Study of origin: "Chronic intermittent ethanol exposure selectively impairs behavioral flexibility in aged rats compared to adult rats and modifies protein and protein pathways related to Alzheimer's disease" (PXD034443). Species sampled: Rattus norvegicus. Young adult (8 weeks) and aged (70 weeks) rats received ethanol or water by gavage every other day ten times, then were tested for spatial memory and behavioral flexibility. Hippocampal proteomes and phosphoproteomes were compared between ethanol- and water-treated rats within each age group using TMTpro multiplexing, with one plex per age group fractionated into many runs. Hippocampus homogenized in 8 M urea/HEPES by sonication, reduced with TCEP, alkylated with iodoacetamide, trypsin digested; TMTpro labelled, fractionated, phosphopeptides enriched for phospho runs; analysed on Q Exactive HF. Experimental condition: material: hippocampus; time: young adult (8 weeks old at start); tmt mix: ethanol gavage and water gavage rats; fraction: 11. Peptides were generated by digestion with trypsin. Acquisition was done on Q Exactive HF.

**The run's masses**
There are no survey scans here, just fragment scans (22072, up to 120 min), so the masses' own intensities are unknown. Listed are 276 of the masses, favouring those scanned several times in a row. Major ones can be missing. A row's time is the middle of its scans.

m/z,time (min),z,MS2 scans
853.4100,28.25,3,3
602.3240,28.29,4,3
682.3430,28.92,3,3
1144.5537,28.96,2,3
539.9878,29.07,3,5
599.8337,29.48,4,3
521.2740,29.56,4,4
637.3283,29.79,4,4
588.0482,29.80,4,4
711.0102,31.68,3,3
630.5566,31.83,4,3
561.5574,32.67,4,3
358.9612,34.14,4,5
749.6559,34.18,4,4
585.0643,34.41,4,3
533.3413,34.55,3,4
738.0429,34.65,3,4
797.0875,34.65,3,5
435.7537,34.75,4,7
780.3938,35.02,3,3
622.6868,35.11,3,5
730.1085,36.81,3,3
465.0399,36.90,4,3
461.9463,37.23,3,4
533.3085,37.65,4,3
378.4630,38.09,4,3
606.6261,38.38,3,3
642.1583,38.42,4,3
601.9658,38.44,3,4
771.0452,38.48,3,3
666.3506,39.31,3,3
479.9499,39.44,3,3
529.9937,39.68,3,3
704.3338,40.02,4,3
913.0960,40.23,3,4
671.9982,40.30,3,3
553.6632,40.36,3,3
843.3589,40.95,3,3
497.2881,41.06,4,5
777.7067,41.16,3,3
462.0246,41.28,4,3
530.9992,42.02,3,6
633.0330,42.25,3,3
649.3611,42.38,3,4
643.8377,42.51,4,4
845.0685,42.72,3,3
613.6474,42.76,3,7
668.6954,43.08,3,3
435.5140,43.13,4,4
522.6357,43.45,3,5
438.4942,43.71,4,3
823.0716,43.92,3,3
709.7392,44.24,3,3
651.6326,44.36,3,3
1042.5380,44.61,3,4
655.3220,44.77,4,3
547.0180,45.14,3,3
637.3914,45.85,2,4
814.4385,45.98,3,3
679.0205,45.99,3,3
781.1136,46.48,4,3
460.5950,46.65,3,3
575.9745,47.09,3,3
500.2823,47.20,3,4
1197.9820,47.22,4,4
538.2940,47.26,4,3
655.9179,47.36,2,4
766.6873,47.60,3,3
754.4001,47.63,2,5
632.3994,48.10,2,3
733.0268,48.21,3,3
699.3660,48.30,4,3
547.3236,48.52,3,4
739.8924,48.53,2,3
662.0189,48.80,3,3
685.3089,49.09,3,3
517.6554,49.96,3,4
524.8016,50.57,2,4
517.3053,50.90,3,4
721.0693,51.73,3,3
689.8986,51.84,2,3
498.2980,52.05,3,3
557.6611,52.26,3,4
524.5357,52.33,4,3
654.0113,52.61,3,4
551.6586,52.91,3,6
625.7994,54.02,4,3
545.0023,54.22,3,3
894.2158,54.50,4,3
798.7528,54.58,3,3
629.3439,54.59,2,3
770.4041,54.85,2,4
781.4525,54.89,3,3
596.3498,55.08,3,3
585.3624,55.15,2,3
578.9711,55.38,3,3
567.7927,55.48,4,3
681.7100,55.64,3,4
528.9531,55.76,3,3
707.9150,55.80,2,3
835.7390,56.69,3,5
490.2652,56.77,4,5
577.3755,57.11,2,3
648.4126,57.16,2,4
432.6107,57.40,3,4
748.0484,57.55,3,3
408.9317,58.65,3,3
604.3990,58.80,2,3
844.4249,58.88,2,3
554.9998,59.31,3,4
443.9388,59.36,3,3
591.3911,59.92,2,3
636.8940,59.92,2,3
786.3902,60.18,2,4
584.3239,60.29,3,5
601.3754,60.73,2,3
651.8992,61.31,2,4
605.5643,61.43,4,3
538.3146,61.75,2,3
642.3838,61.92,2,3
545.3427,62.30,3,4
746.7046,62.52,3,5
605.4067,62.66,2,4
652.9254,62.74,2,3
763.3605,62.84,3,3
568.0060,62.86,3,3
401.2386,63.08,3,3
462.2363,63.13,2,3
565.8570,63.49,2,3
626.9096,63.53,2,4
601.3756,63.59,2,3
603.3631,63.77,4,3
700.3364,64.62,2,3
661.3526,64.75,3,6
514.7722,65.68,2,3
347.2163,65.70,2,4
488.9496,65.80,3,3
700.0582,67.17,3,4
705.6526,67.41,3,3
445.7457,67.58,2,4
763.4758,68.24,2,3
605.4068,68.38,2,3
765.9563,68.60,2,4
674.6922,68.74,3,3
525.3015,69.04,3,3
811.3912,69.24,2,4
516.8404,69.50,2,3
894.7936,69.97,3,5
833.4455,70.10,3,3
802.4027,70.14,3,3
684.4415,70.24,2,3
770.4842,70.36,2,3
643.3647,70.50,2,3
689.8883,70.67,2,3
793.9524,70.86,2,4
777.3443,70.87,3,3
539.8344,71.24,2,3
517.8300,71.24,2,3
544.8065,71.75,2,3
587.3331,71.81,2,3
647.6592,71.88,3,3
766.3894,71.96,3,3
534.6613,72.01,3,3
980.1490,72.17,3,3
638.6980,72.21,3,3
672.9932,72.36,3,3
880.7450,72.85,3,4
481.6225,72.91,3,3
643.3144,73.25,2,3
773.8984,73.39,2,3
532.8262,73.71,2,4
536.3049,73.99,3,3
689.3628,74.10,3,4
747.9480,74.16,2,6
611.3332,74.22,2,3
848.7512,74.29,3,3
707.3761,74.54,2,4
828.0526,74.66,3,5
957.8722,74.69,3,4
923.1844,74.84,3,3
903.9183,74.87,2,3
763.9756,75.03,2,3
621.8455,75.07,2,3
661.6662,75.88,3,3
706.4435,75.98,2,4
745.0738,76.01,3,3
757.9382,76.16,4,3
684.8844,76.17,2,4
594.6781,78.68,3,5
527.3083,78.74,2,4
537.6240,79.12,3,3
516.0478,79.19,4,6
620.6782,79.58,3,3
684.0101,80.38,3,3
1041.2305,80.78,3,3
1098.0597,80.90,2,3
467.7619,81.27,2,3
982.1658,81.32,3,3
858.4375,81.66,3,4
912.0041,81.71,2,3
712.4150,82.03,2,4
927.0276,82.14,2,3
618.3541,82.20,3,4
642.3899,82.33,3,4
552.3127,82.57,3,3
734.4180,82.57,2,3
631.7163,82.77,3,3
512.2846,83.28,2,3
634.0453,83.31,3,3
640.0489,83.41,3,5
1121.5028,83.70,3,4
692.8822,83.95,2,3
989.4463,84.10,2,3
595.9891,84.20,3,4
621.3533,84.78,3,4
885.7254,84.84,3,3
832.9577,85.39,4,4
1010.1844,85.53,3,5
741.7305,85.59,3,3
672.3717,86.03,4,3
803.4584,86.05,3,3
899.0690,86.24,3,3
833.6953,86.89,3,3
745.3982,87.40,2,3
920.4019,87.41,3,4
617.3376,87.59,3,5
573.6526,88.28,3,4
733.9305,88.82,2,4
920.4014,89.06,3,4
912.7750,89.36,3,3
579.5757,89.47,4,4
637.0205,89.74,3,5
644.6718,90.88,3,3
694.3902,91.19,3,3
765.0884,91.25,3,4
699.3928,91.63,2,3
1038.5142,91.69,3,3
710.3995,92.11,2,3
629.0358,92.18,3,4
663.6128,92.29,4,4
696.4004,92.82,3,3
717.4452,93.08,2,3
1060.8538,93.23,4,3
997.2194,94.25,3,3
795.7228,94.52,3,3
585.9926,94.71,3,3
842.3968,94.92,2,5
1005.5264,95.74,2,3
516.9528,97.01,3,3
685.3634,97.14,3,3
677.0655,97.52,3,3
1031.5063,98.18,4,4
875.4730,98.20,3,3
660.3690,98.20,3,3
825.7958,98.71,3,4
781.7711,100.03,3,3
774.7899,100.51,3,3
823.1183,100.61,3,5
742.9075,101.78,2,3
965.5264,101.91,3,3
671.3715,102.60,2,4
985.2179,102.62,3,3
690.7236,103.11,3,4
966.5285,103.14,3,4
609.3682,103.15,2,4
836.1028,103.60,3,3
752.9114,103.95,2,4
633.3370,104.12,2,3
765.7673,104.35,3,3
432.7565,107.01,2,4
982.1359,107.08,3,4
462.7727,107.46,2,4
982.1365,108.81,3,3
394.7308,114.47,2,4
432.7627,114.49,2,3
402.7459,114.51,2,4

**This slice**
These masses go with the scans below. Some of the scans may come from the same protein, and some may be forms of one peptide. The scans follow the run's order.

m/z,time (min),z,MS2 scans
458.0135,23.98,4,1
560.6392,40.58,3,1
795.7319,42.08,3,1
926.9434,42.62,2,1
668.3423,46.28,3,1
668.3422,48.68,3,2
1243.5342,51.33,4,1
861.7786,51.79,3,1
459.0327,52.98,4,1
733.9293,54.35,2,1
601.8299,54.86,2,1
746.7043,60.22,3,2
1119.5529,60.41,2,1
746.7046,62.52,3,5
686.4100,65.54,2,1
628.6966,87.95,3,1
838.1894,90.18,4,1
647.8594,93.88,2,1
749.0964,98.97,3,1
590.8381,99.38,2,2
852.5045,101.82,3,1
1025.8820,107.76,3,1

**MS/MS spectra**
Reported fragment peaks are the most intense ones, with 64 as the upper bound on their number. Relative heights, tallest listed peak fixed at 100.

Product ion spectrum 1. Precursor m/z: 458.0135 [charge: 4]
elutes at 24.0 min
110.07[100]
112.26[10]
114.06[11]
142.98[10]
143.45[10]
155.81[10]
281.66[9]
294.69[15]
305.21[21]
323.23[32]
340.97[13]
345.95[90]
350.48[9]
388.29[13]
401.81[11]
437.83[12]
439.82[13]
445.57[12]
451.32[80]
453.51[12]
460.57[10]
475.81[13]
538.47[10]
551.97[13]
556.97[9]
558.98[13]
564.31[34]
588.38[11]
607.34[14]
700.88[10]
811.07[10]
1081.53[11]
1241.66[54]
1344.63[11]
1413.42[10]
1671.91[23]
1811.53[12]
Fragment annotation: -
Leading candidate: no peptide assigned

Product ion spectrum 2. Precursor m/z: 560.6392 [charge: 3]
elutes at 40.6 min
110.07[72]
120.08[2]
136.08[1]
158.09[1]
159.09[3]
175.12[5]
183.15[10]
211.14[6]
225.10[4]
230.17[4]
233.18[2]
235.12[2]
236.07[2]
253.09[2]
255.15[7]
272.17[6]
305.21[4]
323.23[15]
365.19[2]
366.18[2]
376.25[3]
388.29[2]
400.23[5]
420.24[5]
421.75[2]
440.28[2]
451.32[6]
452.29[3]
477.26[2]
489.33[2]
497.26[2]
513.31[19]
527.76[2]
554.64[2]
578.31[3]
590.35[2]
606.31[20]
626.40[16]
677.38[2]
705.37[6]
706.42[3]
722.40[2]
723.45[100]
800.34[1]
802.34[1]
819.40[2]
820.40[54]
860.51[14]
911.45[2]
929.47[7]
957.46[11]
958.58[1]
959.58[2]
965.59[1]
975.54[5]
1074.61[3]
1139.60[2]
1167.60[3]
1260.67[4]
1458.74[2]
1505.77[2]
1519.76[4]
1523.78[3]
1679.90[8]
Fragment annotation: 175.12 y1, 272.17 y2, 400.23 y3, 513.31 y4, 626.40 y5, 723.45 y6, 860.51 y7, 975.54 y8, 1074.61 y9, 1260.67 y11, 420.24 b1, 477.26 b2, 606.31 b3, 705.37 b4, 820.40 b5, 957.46 b6, 527.76 b7++, 1167.60 b8, 158.09 y1-NH3, 255.15 y2-NH3, 706.42 y6-NH3, 578.31 a3, 677.38 a4, 929.47 a6, 1139.60 a8, 554.64 precursor-H2O+++, 1679.90 precursor, 183.15 internal-PI-CO, 211.14 internal-PI, 225.10 internal-DH-CO, 235.12 internal-HP, 253.09 internal-DH, 452.29 internal-PIIQ, 110.07 imm(H), 305.21 whole tag
Leading candidate: (tmtpro)-DGEVDHPIIQPR (very high)

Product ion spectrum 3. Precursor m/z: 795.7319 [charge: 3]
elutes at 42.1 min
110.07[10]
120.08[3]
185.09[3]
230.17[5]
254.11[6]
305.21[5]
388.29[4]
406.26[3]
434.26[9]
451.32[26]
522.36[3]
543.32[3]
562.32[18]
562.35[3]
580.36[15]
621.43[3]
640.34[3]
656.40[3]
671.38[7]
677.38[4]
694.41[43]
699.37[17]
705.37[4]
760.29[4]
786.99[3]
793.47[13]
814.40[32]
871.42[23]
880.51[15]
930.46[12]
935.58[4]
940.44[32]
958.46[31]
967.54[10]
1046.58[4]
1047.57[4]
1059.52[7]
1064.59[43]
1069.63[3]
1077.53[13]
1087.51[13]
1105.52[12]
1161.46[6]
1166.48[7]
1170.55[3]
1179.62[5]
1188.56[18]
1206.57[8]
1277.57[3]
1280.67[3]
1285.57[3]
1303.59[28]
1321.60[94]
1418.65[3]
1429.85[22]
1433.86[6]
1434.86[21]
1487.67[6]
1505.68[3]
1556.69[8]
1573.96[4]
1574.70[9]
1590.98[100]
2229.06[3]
Fragment annotation: 451.32 y1, 580.36 y2, 694.41 y3, 793.47 y4, 880.51 y5, 967.54 y6, 1064.59 y7, 1179.62 y8, 1280.67 y9, 434.26 b1, 562.32 b2, 699.37 b3, 814.40 b4, 871.42 b5, 958.46 b6, 1105.52 b7, 1206.57 b8, 1321.60 b9, 1418.65 b10, 1505.68 b11, 562.35 y2-H2O, 677.38 y3-NH3, 1046.58 y7-H2O, 1047.57 y7-NH3, 940.44 b6-H2O, 1087.51 b7-H2O, 1188.56 b8-H2O, 1303.59 b9-H2O, 1487.67 b11-H2O, 1574.70 b12-H2O, 406.26 a1, 671.38 a3, 930.46 a6, 1077.53 a7, 185.09 internal-PS, 110.07 imm(H), 120.08 imm(F), 305.21 whole tag
Leading candidate: (tmtpro)-EQHN(deam)GSFTDPSSVNEK(tmtpro) (very high)

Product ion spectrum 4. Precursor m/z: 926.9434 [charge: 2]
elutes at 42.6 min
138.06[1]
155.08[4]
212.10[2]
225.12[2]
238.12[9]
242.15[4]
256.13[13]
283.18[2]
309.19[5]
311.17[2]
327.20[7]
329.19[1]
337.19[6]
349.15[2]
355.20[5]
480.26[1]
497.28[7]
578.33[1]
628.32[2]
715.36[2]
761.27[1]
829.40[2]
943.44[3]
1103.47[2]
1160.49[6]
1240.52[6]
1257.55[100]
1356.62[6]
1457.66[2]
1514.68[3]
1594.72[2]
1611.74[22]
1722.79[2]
Fragment annotation: 329.19 y3, 497.28 y5, 628.32 y6, 715.36 y7, 829.40 y8, 943.44 y9, 1103.47 y10, 1160.49 y11, 1257.55 y12, 1457.66 y14, 1514.68 y15, 1611.74 y16, 242.15 b2, 1356.62 b13, 480.26 y5-NH3, 1240.52 y12-NH3, 1594.72 y16-NH3, 225.12 b2-NH3, 578.33 b6-H2O, 155.08 internal-PG, 238.12 internal-PGT-H2O, 256.13 internal-PGT, 355.20 internal-PGTV
Leading candidate: IQPGTVPGC(cam)NNSMPAGPR (very high)

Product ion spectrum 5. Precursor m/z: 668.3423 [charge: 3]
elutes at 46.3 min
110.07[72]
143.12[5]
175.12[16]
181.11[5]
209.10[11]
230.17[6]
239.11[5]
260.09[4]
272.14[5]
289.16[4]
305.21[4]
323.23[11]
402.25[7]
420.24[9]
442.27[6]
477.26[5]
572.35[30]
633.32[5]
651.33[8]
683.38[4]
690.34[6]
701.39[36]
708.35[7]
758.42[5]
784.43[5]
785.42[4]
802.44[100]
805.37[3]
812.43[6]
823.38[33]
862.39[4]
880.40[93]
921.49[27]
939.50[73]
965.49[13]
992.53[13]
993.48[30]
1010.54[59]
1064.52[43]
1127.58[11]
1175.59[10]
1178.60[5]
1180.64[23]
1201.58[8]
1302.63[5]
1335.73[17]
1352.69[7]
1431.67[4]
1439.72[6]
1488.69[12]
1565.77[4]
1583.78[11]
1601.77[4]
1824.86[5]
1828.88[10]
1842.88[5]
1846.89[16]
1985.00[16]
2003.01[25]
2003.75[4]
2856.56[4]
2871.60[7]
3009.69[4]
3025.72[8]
Fragment annotation: 175.12 y1, 289.16 y2, 402.25 y3, 572.35 y5, 701.39 y6, 802.44 y7, 939.50 y8, 1010.54 y9, 1180.64 y11, 1352.69 y13, 1439.72 y14, 1583.78 y16, 420.24 b1, 477.26 b2, 651.33 b4, 708.35 b5, 823.38 b6, 880.40 b7, 993.48 b8, 1064.52 b9, 1201.58 b10, 1302.63 b11, 1431.67 b12, 1488.69 b13, 1601.77 b14, 272.14 y2-NH3, 683.38 y6-H2O, 784.43 y7-H2O, 785.42 y7-NH3, 921.49 y8-H2O, 992.53 y9-H2O, 1565.77 y16-H2O, 633.32 b4-H2O, 690.34 b5-H2O, 805.37 b6-H2O, 862.39 b7-H2O, 965.49 a8, 2003.01 precursor, 181.11 internal-AH-CO, 209.10 internal-AH, 239.11 internal-HT, 260.09 internal-SGD, 110.07 imm(H), 305.21 whole tag
Leading candidate: (tmtpro)-N(deam)GSSGDGIAHTEGILNR (very high)

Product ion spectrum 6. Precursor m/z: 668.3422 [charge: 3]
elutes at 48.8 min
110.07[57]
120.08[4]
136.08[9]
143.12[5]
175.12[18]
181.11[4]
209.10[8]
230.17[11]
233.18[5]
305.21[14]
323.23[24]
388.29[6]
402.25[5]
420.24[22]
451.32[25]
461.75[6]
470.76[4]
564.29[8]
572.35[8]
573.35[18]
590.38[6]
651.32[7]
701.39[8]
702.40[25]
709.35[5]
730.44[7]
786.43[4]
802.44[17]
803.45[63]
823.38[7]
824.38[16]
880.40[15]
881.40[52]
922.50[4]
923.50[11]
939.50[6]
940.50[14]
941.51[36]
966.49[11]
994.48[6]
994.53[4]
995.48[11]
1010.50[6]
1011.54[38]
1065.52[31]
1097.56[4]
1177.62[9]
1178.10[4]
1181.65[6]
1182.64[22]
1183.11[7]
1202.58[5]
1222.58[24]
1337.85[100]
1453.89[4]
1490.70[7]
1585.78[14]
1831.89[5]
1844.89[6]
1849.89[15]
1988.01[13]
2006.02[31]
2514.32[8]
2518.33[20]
Same precursor as scan 5, but 2 min later. Recurring here: that scan's b6, b7, y1, y3, y5, y6, y7 and y8.
Fragment annotation: 175.12 y1, 402.25 y3, 572.35 y5, 701.39 y6, 802.44 y7, 939.50 y8, 420.24 b1, 564.29 b3, 651.32 b4, 823.38 b6, 880.40 b7, 110.07 imm(H), 305.21 whole tag
Leading candidate: (tmtpro)-N(deam)GSSGDGIAHTEGILNR (very high)

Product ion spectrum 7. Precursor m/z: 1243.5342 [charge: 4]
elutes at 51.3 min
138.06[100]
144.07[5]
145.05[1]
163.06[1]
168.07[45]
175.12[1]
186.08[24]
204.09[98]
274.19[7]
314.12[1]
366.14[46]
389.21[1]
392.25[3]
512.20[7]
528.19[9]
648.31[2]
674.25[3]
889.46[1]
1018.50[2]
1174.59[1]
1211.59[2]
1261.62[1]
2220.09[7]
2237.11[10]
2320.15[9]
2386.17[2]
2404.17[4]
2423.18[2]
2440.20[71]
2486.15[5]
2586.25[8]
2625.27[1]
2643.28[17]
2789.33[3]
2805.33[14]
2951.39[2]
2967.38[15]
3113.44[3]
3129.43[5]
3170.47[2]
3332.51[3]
Fragment annotation: 175.12 y1, 274.19 y2, 389.21 y3, 648.31 y5, 889.46 y7, 1018.50 y8, 1174.59 y10, 1261.62 y11, 392.25 b1, 138.06 HexNAc fragment, 144.07 HexNAc fragment, 168.07 HexNAc-2H2O, 186.08 HexNAc-H2O, 204.09 HexNAc, 366.14 HexHexNAc, 512.20 HexHexNAcFuc, 528.19 Hex2HexNAc, 2237.11 Y0, 2440.20 Y1, 2586.25 Y1+Fuc, 2643.28 Y2, 2789.33 Y2+Fuc, 2805.33 Y3, 2967.38 Y4, 3129.43 Y5
Leading candidate: (tmtpro)-SPQSNGTSGVEQIC(cam)VDVR, glycosylated (about 2733 Da of glycan, composition uncertain), taking the precursor as the M+1 isotope peak (high)

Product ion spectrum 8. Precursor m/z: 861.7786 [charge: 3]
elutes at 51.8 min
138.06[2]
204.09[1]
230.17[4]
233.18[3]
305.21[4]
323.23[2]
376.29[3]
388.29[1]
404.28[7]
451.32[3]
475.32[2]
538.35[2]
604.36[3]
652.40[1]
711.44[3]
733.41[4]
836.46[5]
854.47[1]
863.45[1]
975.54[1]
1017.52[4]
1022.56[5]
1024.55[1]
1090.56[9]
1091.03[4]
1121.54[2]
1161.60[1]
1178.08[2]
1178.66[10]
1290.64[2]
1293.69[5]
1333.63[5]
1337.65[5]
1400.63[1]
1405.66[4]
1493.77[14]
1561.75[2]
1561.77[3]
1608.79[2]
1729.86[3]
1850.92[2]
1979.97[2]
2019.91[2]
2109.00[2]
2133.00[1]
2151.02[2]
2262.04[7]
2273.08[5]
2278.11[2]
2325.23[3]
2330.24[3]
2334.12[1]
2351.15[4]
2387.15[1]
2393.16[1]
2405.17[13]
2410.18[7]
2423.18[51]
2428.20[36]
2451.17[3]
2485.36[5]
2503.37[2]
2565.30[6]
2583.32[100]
Fragment annotation: 451.32 y1, 538.35 y2, 652.40 y3, 854.47 y4, 1022.56 y6, 1178.66 y7, 1293.69 y8, 1493.77 y10, 1608.79 y11, 1850.92 y13, 1979.97 y14, 2109.00 y15, 404.28 b1, 475.32 b2, 604.36 b3, 733.41 b4, 975.54 b6, 1090.56 b7, 1161.60 b8, 1290.64 b9, 1405.66 b10, 1561.77 b11, 1729.86 b13, 2133.00 b16, 836.46 y4-H2O, 376.29 a1, 2583.32 precursor, 305.21 whole tag
Leading candidate: (tmtpro)-VAEEELDAEDRPAW(ox)NSK(tmtpro) (high)

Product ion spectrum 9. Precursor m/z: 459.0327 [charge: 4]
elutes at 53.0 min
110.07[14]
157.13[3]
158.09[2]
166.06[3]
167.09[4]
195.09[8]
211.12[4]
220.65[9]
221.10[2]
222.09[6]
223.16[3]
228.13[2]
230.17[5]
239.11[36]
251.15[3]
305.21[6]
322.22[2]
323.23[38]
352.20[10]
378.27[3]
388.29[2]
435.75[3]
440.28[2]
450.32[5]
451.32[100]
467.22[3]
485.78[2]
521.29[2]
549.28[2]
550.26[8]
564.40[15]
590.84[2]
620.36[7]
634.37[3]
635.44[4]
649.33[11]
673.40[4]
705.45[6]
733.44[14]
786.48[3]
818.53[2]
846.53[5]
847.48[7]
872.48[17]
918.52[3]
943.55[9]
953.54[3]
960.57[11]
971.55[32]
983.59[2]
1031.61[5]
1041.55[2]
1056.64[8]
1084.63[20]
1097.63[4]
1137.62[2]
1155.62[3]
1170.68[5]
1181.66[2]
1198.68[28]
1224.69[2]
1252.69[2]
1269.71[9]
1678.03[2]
Fragment annotation: 451.32 y1, 564.40 y2, 635.44 y3, 872.48 b5, 971.55 b6, 1084.63 b7, 1198.68 b8, 1269.71 b9, 953.54 b6-H2O, 1181.66 b8-NH3, 590.84 b8-H2O++, 1252.69 b9-NH3, 378.27 a1, 943.55 a6, 1056.64 a7, 1170.68 a8, 223.16 internal-HI-CO, 228.13 internal-IN, 251.15 internal-HI, 467.22 internal-HIDT, 110.07 imm(H), 305.21 whole tag
Leading candidate: (tmtpro)-THIDTVINALK(tmtpro) (very high)

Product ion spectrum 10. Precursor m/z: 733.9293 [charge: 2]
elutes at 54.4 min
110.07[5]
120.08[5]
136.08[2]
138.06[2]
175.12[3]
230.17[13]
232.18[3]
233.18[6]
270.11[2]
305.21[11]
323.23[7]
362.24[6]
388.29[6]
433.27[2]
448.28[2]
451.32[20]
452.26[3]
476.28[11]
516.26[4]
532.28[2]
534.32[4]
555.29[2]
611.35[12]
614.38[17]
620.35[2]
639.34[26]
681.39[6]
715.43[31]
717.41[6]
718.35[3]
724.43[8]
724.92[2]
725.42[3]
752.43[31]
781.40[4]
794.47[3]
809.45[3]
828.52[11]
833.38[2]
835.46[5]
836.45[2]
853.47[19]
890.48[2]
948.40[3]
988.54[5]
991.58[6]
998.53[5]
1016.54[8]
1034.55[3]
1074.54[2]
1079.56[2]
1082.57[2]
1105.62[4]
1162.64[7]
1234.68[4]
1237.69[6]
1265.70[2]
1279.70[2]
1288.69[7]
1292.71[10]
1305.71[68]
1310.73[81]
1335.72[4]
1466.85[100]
Fragment annotation: 451.32 y1, 614.38 y2, 715.43 y3, 828.52 y4, 991.58 y5, 1105.62 y6, 362.24 b1, 476.28 b2, 639.34 b3, 752.43 b4, 853.47 b5, 1016.54 b6, 835.46 b5-H2O, 836.45 b5-NH3, 998.53 b6-H2O, 448.28 a2, 611.35 a3, 724.43 a4, 988.54 a6, 724.92 precursor-H2O++, 725.42 precursor-NH3++, 1466.85 precursor, 136.08 imm(Y), 305.21 whole tag
Leading candidate: (tmtpro)-GNYITYK(tmtpro) (very high)
Likely interfering peptide: (tmtpro)-QTFLQDSEDDGETAAGGR, charge 3, m/z 734.35; its peaks: 175.12 y1, 532.28 y6, 534.32 b2, 681.39 b3, 718.35 y8, 794.47 b4, 833.38 y9, 948.40 y10

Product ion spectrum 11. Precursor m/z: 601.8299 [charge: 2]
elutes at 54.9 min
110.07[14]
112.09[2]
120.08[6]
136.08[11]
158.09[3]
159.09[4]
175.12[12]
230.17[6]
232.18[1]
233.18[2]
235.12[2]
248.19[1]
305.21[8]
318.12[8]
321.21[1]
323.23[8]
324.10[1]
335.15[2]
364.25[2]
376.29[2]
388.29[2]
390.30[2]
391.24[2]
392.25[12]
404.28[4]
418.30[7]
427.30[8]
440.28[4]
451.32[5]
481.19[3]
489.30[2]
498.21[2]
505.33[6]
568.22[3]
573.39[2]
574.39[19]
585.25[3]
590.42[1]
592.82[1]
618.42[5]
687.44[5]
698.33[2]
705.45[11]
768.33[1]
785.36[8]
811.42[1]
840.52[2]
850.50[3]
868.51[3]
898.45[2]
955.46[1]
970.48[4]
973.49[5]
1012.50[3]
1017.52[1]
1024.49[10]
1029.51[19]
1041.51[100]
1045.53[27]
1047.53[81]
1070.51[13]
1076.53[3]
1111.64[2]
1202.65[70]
Fragment annotation: 175.12 y1, 335.15 y2, 498.21 y3, 585.25 y4, 698.33 y5, 785.36 y6, 418.30 b1, 505.33 b2, 618.42 b3, 705.45 b4, 868.51 b5, 158.09 y1-NH3, 318.12 y2-NH3, 481.19 y3-NH3, 568.22 y4-NH3, 768.33 y6-NH3, 687.44 b4-H2O, 850.50 b5-H2O, 390.30 a1, 590.42 a3, 840.52 a5, 592.82 precursor-H2O++, 1202.65 precursor, 112.09 imm(R-NH3), 136.08 imm(Y), 305.21 whole tag
Leading candidate: (tmtpro)-LSISYC(cam)R (very high)

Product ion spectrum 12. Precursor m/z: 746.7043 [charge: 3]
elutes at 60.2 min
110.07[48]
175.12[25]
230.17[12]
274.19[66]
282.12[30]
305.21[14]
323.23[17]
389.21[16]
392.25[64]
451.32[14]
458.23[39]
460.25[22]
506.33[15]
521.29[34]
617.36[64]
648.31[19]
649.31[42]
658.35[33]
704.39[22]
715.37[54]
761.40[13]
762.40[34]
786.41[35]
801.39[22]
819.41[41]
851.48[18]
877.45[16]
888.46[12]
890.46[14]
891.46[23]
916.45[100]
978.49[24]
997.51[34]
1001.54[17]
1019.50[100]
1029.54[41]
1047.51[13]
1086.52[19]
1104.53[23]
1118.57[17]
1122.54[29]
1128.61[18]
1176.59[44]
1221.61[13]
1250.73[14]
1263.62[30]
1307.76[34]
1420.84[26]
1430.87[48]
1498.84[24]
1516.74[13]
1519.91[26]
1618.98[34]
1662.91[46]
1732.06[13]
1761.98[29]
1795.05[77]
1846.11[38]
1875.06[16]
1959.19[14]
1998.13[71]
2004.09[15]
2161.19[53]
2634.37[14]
Fragment annotation: 175.12 y1, 274.19 y2, 389.21 y3, 648.31 y5, 761.40 y6, 392.25 b1, 617.36 b3, 704.39 b4, 819.41 b5, 305.21 whole tag
Leading candidate: (tmtpro)-SPQSN(deam)GTSGVEQIC(cam)VDVR (high); else (tmtpro)-SPQSNGTSGVEQ(deam)IC(cam)VDVR (very low)

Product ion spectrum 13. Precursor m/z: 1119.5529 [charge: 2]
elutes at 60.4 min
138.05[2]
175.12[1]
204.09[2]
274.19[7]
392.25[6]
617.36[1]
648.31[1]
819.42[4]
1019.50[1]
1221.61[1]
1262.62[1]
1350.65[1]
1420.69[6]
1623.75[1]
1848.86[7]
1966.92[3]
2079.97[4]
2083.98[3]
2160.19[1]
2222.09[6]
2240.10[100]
The same neutral mass as scan 12, in a different charge state and at about the same time. The peaks in common include that scan's b1, b3, b5, y1, y2 and y5.
Fragment annotation: 175.12 y1, 274.19 y2, 648.31 y5, 392.25 b1, 617.36 b3, 819.42 b5
Leading candidate: (tmtpro)-SPQSN(deam)GTSGVEQIC(cam)VDVR (moderate)

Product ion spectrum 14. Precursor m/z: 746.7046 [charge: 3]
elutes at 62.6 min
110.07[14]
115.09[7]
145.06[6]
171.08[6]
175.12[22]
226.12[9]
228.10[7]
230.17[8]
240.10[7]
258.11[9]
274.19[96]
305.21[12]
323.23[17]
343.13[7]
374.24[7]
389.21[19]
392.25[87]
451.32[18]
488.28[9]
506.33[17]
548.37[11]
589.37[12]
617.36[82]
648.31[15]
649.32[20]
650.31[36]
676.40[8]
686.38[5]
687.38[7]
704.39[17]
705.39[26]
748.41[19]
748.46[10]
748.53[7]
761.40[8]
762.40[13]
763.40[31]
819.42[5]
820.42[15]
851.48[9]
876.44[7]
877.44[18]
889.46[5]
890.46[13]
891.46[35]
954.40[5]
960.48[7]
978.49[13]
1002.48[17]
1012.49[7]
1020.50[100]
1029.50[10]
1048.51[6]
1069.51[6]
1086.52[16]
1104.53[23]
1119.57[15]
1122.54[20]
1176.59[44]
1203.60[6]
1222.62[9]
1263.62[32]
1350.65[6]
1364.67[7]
The same precursor as scan 12, but 2 min later. Shared peaks include that scan's b3, b4, b5, y1, y2, y3, y5 and y6.
Fragment annotation: 175.12 y1, 274.19 y2, 389.21 y3, 488.28 y4, 648.31 y5, 761.40 y6, 889.46 y7, 392.25 b1, 617.36 b3, 704.39 b4, 819.42 b5, 876.44 b6, 686.38 b4-H2O, 589.37 a3, 676.40 a4, 305.21 whole tag
Leading candidate: (tmtpro)-SPQSN(deam)GTSGVEQIC(cam)VDVR (very high)

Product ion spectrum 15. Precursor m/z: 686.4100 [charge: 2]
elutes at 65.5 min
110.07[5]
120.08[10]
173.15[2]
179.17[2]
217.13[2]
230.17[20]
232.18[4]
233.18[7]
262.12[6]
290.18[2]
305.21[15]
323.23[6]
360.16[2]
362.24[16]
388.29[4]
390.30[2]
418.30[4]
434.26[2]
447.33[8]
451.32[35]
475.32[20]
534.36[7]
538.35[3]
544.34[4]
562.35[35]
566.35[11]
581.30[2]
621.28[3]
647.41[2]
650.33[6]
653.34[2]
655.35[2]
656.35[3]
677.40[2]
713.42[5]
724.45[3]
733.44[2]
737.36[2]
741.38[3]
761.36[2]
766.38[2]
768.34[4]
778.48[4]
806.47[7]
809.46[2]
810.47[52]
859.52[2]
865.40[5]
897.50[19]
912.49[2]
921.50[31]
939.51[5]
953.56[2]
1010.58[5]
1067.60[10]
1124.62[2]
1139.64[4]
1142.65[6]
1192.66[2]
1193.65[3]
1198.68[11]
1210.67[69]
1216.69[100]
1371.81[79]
Fragment annotation: 451.32 y1, 566.35 y2, 713.42 y3, 810.47 y4, 897.50 y5, 1010.58 y6, 362.24 b1, 475.32 b2, 562.35 b3, 806.47 b5, 921.50 b6, 544.34 b3-H2O, 447.33 a2, 534.36 a3, 778.48 a5, 677.40 precursor-H2O++, 1371.81 precursor, 360.16 internal-PFD, 120.08 imm(F), 305.21 whole tag
Leading candidate: (tmtpro)-GLSPFDK(tmtpro) (very high)

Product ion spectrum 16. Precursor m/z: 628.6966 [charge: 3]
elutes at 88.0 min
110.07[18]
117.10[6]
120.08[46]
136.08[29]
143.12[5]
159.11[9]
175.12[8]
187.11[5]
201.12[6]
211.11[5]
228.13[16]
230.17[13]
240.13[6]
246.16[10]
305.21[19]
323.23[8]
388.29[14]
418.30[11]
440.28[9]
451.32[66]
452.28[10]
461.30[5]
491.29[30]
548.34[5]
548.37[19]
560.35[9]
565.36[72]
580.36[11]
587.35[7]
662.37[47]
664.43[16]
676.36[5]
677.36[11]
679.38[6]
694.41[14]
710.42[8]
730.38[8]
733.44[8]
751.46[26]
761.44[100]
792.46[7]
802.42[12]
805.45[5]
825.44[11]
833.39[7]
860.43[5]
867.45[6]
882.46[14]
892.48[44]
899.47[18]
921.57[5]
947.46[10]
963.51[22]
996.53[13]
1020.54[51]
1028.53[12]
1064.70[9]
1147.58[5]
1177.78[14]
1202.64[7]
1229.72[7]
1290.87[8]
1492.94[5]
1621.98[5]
Fragment annotation: 451.32 y1, 565.36 y2, 664.43 y3, 751.46 y4, 921.57 y6, 418.30 b1, 662.37 b3, 761.44 b4, 892.48 b5, 963.51 b6, 1020.54 b7, 548.34 y2-NH3, 452.28 y6-H2O++, 1202.64 b9-H2O, 733.44 a4, 159.11 internal-SV-CO, 187.11 internal-SV, 201.12 internal-LS, 305.21 whole tag
Leading candidate: (tmtpro)-IEDVMAGLSVNK(tmtpro) (very high)

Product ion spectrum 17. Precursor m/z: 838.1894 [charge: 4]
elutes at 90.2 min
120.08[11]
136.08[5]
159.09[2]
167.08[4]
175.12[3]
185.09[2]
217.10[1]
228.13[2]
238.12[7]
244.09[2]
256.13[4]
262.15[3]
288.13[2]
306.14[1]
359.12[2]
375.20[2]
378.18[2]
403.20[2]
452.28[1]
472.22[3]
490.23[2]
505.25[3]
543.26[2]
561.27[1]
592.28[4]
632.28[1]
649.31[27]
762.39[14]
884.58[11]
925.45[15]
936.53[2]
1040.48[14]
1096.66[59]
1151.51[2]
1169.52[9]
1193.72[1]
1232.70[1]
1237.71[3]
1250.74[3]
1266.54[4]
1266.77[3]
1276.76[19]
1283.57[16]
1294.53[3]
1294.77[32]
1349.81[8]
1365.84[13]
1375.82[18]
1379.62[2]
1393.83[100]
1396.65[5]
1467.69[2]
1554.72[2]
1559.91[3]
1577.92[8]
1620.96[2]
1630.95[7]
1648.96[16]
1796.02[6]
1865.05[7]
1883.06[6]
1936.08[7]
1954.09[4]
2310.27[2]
Fragment annotation: 175.12 y1, 262.15 y2, 505.25 y4, 592.28 y5, 649.31 y6, 762.39 y7, 925.45 y8, 1040.48 y9, 1169.52 y10, 1283.57 y11, 1396.65 y12, 1467.69 y13, 1554.72 y14, 452.28 b1, 884.58 b2, 1096.66 b4, 1193.72 b5, 1294.77 b6, 1393.83 b7, 1577.92 b9, 1648.96 b10, 1796.02 b11, 1883.06 b12, 1954.09 b13, 2310.27 b16, 288.13 y5-NH3++, 632.28 y6-NH3, 1151.51 y10-H2O, 1266.54 y11-NH3, 1379.62 y12-NH3, 1276.76 b6-H2O, 1375.82 b7-H2O, 1559.91 b9-H2O, 1630.95 b10-H2O, 1865.05 b12-H2O, 1936.08 b13-H2O, 1266.77 a6, 1365.84 a7, 1620.96 a10, 167.08 internal-PS-H2O, 185.09 internal-PS, 228.13 internal-LN, 238.12 internal-PSA-H2O, 244.09 internal-NE, 256.13 internal-PSA, 359.12 internal-NED, 403.20 internal-PSAF, 490.23 internal-PSAFS, 561.27 internal-PSAFSA, 120.08 imm(F), 136.08 imm(Y), 159.09 imm(W)
Leading candidate: (tmtpro)-FK(tmtpro)PDPTVPSAFSALNEDYIGSGWSR (very high)

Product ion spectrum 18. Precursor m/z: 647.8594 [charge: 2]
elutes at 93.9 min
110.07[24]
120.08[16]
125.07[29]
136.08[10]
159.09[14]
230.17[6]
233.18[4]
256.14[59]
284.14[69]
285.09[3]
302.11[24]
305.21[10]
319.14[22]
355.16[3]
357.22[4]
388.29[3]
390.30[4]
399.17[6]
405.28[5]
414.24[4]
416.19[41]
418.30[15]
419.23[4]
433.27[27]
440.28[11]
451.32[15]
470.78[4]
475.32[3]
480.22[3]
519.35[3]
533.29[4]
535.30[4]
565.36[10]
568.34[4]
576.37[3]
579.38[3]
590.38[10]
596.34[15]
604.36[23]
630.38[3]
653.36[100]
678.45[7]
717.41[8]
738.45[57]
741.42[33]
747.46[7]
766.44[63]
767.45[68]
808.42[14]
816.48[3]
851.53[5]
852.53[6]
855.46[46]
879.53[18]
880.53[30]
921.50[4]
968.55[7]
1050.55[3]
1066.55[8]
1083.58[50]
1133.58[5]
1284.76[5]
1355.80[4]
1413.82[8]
Fragment annotation: 319.14 y2, 416.19 y3, 433.27 b1, 596.34 b2, 653.36 b3, 766.44 b4, 879.53 b5, 302.11 y2-NH3, 399.17 y3-NH3, 405.28 a1, 568.34 a2, 738.45 a4, 851.53 a5, 136.08 imm(Y), 159.09 imm(W), 305.21 whole tag
Leading candidate: (tmtpro)-QYGIIPWN (very high)

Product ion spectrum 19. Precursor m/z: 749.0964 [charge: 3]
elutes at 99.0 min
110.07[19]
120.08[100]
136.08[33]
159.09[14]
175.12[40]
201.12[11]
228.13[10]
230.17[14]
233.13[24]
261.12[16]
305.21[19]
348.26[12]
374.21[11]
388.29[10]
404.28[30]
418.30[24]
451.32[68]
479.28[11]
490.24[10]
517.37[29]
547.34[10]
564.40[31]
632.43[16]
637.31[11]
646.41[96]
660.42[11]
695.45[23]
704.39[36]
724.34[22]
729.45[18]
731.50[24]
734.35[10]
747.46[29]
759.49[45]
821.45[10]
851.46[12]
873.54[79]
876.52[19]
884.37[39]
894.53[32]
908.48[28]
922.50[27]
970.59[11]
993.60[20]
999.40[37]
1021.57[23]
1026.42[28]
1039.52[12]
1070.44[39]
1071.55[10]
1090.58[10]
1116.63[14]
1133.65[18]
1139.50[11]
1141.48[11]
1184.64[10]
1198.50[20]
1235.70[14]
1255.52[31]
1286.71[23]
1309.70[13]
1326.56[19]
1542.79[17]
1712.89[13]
Fragment annotation: 451.32 y1, 564.40 y2, 695.45 y3, 418.30 b1, 547.34 b2, 660.42 b3, 747.46 b4, 894.53 b5, 993.60 b6, 1309.70 b9, 729.45 b4-H2O, 876.52 b5-H2O, 632.43 a3, 120.08 imm(F), 305.21 whole tag
Leading candidate: (tmtpro)-LELSFVNSDLQMLK(tmtpro) (very high)

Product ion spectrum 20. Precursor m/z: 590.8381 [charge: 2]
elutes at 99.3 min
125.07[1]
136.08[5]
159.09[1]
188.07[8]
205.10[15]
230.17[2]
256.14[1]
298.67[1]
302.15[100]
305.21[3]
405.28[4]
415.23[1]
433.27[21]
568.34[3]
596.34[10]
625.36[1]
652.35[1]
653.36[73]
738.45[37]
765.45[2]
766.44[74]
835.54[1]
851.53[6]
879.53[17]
Relative to scan 18, this peptide measures about 114.04 Da lighter. Shared peaks include that scan's b1, b2, b3, b4 and b5. Moved by the same mass: that scan's y2 to 205.10 (y1 here), y3 to 302.15 (y2 here).
Fragment annotation: 205.10 y1, 302.15 y2, 415.23 y3, 433.27 b1, 596.34 b2, 653.36 b3, 766.44 b4, 879.53 b5, 405.28 a1, 568.34 a2, 625.36 a3, 738.45 a4, 851.53 a5, 136.08 imm(Y), 159.09 imm(W), 305.21 whole tag
Leading candidate: (tmtpro)-QYGIIPW (very high)

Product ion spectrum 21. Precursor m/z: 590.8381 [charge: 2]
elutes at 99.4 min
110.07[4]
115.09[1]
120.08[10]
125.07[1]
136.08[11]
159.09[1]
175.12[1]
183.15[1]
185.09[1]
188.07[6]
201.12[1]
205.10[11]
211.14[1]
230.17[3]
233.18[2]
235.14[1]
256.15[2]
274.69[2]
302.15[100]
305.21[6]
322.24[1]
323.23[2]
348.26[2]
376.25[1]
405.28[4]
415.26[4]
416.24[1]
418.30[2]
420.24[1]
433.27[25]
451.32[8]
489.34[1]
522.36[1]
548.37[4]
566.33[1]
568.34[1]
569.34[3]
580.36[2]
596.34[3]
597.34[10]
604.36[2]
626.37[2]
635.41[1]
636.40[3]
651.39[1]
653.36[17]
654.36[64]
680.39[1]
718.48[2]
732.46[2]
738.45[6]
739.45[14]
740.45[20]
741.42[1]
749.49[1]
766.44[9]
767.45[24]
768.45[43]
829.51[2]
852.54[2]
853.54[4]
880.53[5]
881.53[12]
The same precursor as scan 20 and at about the same time. Shared peaks include scan 20's b1, b2, b3, b4, y1 and y2.
Fragment annotation: 205.10 y1, 302.15 y2, 433.27 b1, 596.34 b2, 653.36 b3, 766.44 b4, 405.28 a1, 568.34 a2, 738.45 a4, 136.08 imm(Y), 159.09 imm(W), 305.21 whole tag
Leading candidate: (tmtpro)-QYGIIPW (high)

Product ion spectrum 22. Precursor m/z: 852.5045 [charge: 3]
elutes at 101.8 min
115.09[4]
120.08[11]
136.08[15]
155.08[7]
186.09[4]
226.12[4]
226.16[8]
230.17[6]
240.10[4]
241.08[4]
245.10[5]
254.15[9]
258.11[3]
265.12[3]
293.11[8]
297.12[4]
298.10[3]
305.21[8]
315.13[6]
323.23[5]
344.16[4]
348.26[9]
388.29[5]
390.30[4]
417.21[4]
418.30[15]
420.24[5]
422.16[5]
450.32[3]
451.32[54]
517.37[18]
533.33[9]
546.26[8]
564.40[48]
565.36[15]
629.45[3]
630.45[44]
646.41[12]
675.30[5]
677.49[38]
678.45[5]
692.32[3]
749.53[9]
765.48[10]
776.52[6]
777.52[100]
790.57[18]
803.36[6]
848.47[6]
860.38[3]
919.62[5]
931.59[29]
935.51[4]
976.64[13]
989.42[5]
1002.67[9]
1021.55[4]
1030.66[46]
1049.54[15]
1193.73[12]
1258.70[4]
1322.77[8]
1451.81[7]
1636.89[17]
Fragment annotation: 451.32 y1, 564.40 y2, 677.49 y3, 790.57 y4, 919.62 y5, 976.64 y6, 418.30 b1, 517.37 b2, 630.45 b3, 777.52 b4, 931.59 b6, 1030.66 b7, 1193.73 b8, 1322.77 b9, 1451.81 b10, 1636.89 b12, 390.30 a1, 749.53 a4, 1002.67 a7, 155.08 internal-PG, 186.09 internal-QG, 240.10 internal-EQ-H2O, 254.15 internal-PGV, 258.11 internal-EQ, 265.12 internal-YE-CO, 293.11 internal-YE, 297.12 internal-EQG-H2O, 315.13 internal-EQG, 417.21 internal-PGVY, 422.16 internal-YEE, 546.26 internal-PGVYE, 675.30 internal-PGVYEE, 120.08 imm(F), 136.08 imm(Y), 305.21 whole tag
Leading candidate: (tmtpro)-IVLFPGVYEEQGEIILK(tmtpro) (very high)

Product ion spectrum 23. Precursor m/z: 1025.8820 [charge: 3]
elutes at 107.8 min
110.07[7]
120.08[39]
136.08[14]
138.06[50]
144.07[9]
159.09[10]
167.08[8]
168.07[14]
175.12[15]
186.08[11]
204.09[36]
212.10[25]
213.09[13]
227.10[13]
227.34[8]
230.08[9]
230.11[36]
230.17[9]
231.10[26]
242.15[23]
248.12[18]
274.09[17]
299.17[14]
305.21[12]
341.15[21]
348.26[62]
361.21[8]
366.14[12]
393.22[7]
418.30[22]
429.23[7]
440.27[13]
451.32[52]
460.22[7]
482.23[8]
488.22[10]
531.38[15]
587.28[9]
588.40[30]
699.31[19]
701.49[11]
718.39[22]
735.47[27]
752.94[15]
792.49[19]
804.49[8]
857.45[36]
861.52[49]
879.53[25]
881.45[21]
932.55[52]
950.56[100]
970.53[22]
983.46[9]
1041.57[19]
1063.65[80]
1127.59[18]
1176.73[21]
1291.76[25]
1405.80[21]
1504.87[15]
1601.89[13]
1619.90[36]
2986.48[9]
Fragment annotation: 248.12 y2, 361.21 y3, 418.30 b1, 531.38 b2, 588.40 b3, 735.47 b4, 792.49 b5, 879.53 b6, 950.56 b7, 1063.65 b8, 1176.73 b9, 1291.76 b10, 1405.80 b11, 1504.87 b12, 1619.90 b13, 230.11 y2-H2O, 231.10 y2-NH3, 861.52 b6-H2O, 932.55 b7-H2O, 1601.89 b13-H2O, 212.10 internal-PN, 213.09 internal-DP, 227.10 internal-PE, 230.08 internal-DN, 242.15 internal-IQ, 299.17 internal-GAGI, 341.15 internal-NPE, 488.22 internal-PENF, 587.28 internal-PENFV, 699.31 internal-PNPENF, 120.08 imm(F), 305.21 whole tag
Leading candidate: (tmtpro)-LLGFGSALLDNVDPNPENFVGAGIIQT (very high)

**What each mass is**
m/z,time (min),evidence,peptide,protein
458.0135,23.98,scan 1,no label,-
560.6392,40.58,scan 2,(tmtpro)-DGEVDHPIIQPR,Cacna1c
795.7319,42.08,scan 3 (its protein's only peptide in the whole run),(tmtpro)-EQHN(deam)GSFTDPSSVNEK(tmtpro),Vmp1 (rests on one peptide)
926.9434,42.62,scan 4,IQPGTVPGC(cam)NNSMPAGPR,Plppr4
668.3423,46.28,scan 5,(tmtpro)-N(deam)GSSGDGIAHTEGILNR,Plppr4
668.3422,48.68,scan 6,(tmtpro)-N(deam)GSSGDGIAHTEGILNR,Plppr4
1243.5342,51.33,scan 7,"(tmtpro)-SPQSNGTSGVEQIC(cam)VDVR carrying about 2733 Da of N-glycan of unsettled composition, taking the precursor as the M+1 isotope peak",Gpm6b
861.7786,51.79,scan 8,(tmtpro)-VAEEELDAEDRPAW(ox)NSK(tmtpro),Slc6a17
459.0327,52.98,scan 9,(tmtpro)-THIDTVINALK(tmtpro),Ap2a1
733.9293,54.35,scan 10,(tmtpro)-GNYITYK(tmtpro),Cacna1c
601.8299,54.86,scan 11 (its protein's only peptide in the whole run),(tmtpro)-LSISYC(cam)R,Mrpl58 (rests on one peptide)
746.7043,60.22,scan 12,(tmtpro)-SPQSN(deam)GTSGVEQIC(cam)VDVR (site uncertain),Gpm6b
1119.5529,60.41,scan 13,(tmtpro)-SPQSN(deam)GTSGVEQIC(cam)VDVR (uncertain),"Gpm6b, if the peptide is right"
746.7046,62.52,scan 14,(tmtpro)-SPQSN(deam)GTSGVEQIC(cam)VDVR,Gpm6b
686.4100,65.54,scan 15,(tmtpro)-GLSPFDK(tmtpro),Ccdc93
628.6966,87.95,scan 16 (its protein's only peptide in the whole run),(tmtpro)-IEDVMAGLSVNK(tmtpro),Plekha7 (rests on one peptide)
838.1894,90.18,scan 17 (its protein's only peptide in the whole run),(tmtpro)-FK(tmtpro)PDPTVPSAFSALNEDYIGSGWSR,Exog (rests on one peptide)
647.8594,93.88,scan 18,(tmtpro)-QYGIIPWN,Gpm6b
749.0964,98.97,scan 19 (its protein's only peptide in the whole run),(tmtpro)-LELSFVNSDLQMLK(tmtpro),Rhpn2 (rests on one peptide)
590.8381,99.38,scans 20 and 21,(tmtpro)-QYGIIPW,Gpm6b
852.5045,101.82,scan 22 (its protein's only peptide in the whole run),(tmtpro)-IVLFPGVYEEQGEIILK(tmtpro),Fbxo10 (rests on one peptide)
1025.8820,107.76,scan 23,(tmtpro)-LLGFGSALLDNVDPNPENFVGAGIIQT,Ap2a1

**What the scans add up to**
- Scans 2 and 10: 2 peptides of Voltage-dependent L-type calcium channel subunit alpha (Cacna1c, A0A8I5YBT4). These scans cover residues 1096-1114 of its 2223 residues.
- Scans 4, 5 and 6: 2 peptides of Phospholipid phosphatase-related protein type 4 (Plppr4, Q7TMB7). These scans cover residues 363-379 and 506-523 of its 766 residues.
- Scans 7, 12, 14, 18, 20 and 21: 3 peptides of Neuronal membrane glycoprotein M6-b (Gpm6b, Q9JJK1). These scans cover residues 173-198 of its 265 residues. Scan 13 may belong here too.
- Scans 9 and 23: 2 peptides of AP-2 complex subunit alpha (Ap2a1, A0A8I6A4J2). These scans cover residues 403-413 and 948-974 of its 1017 residues.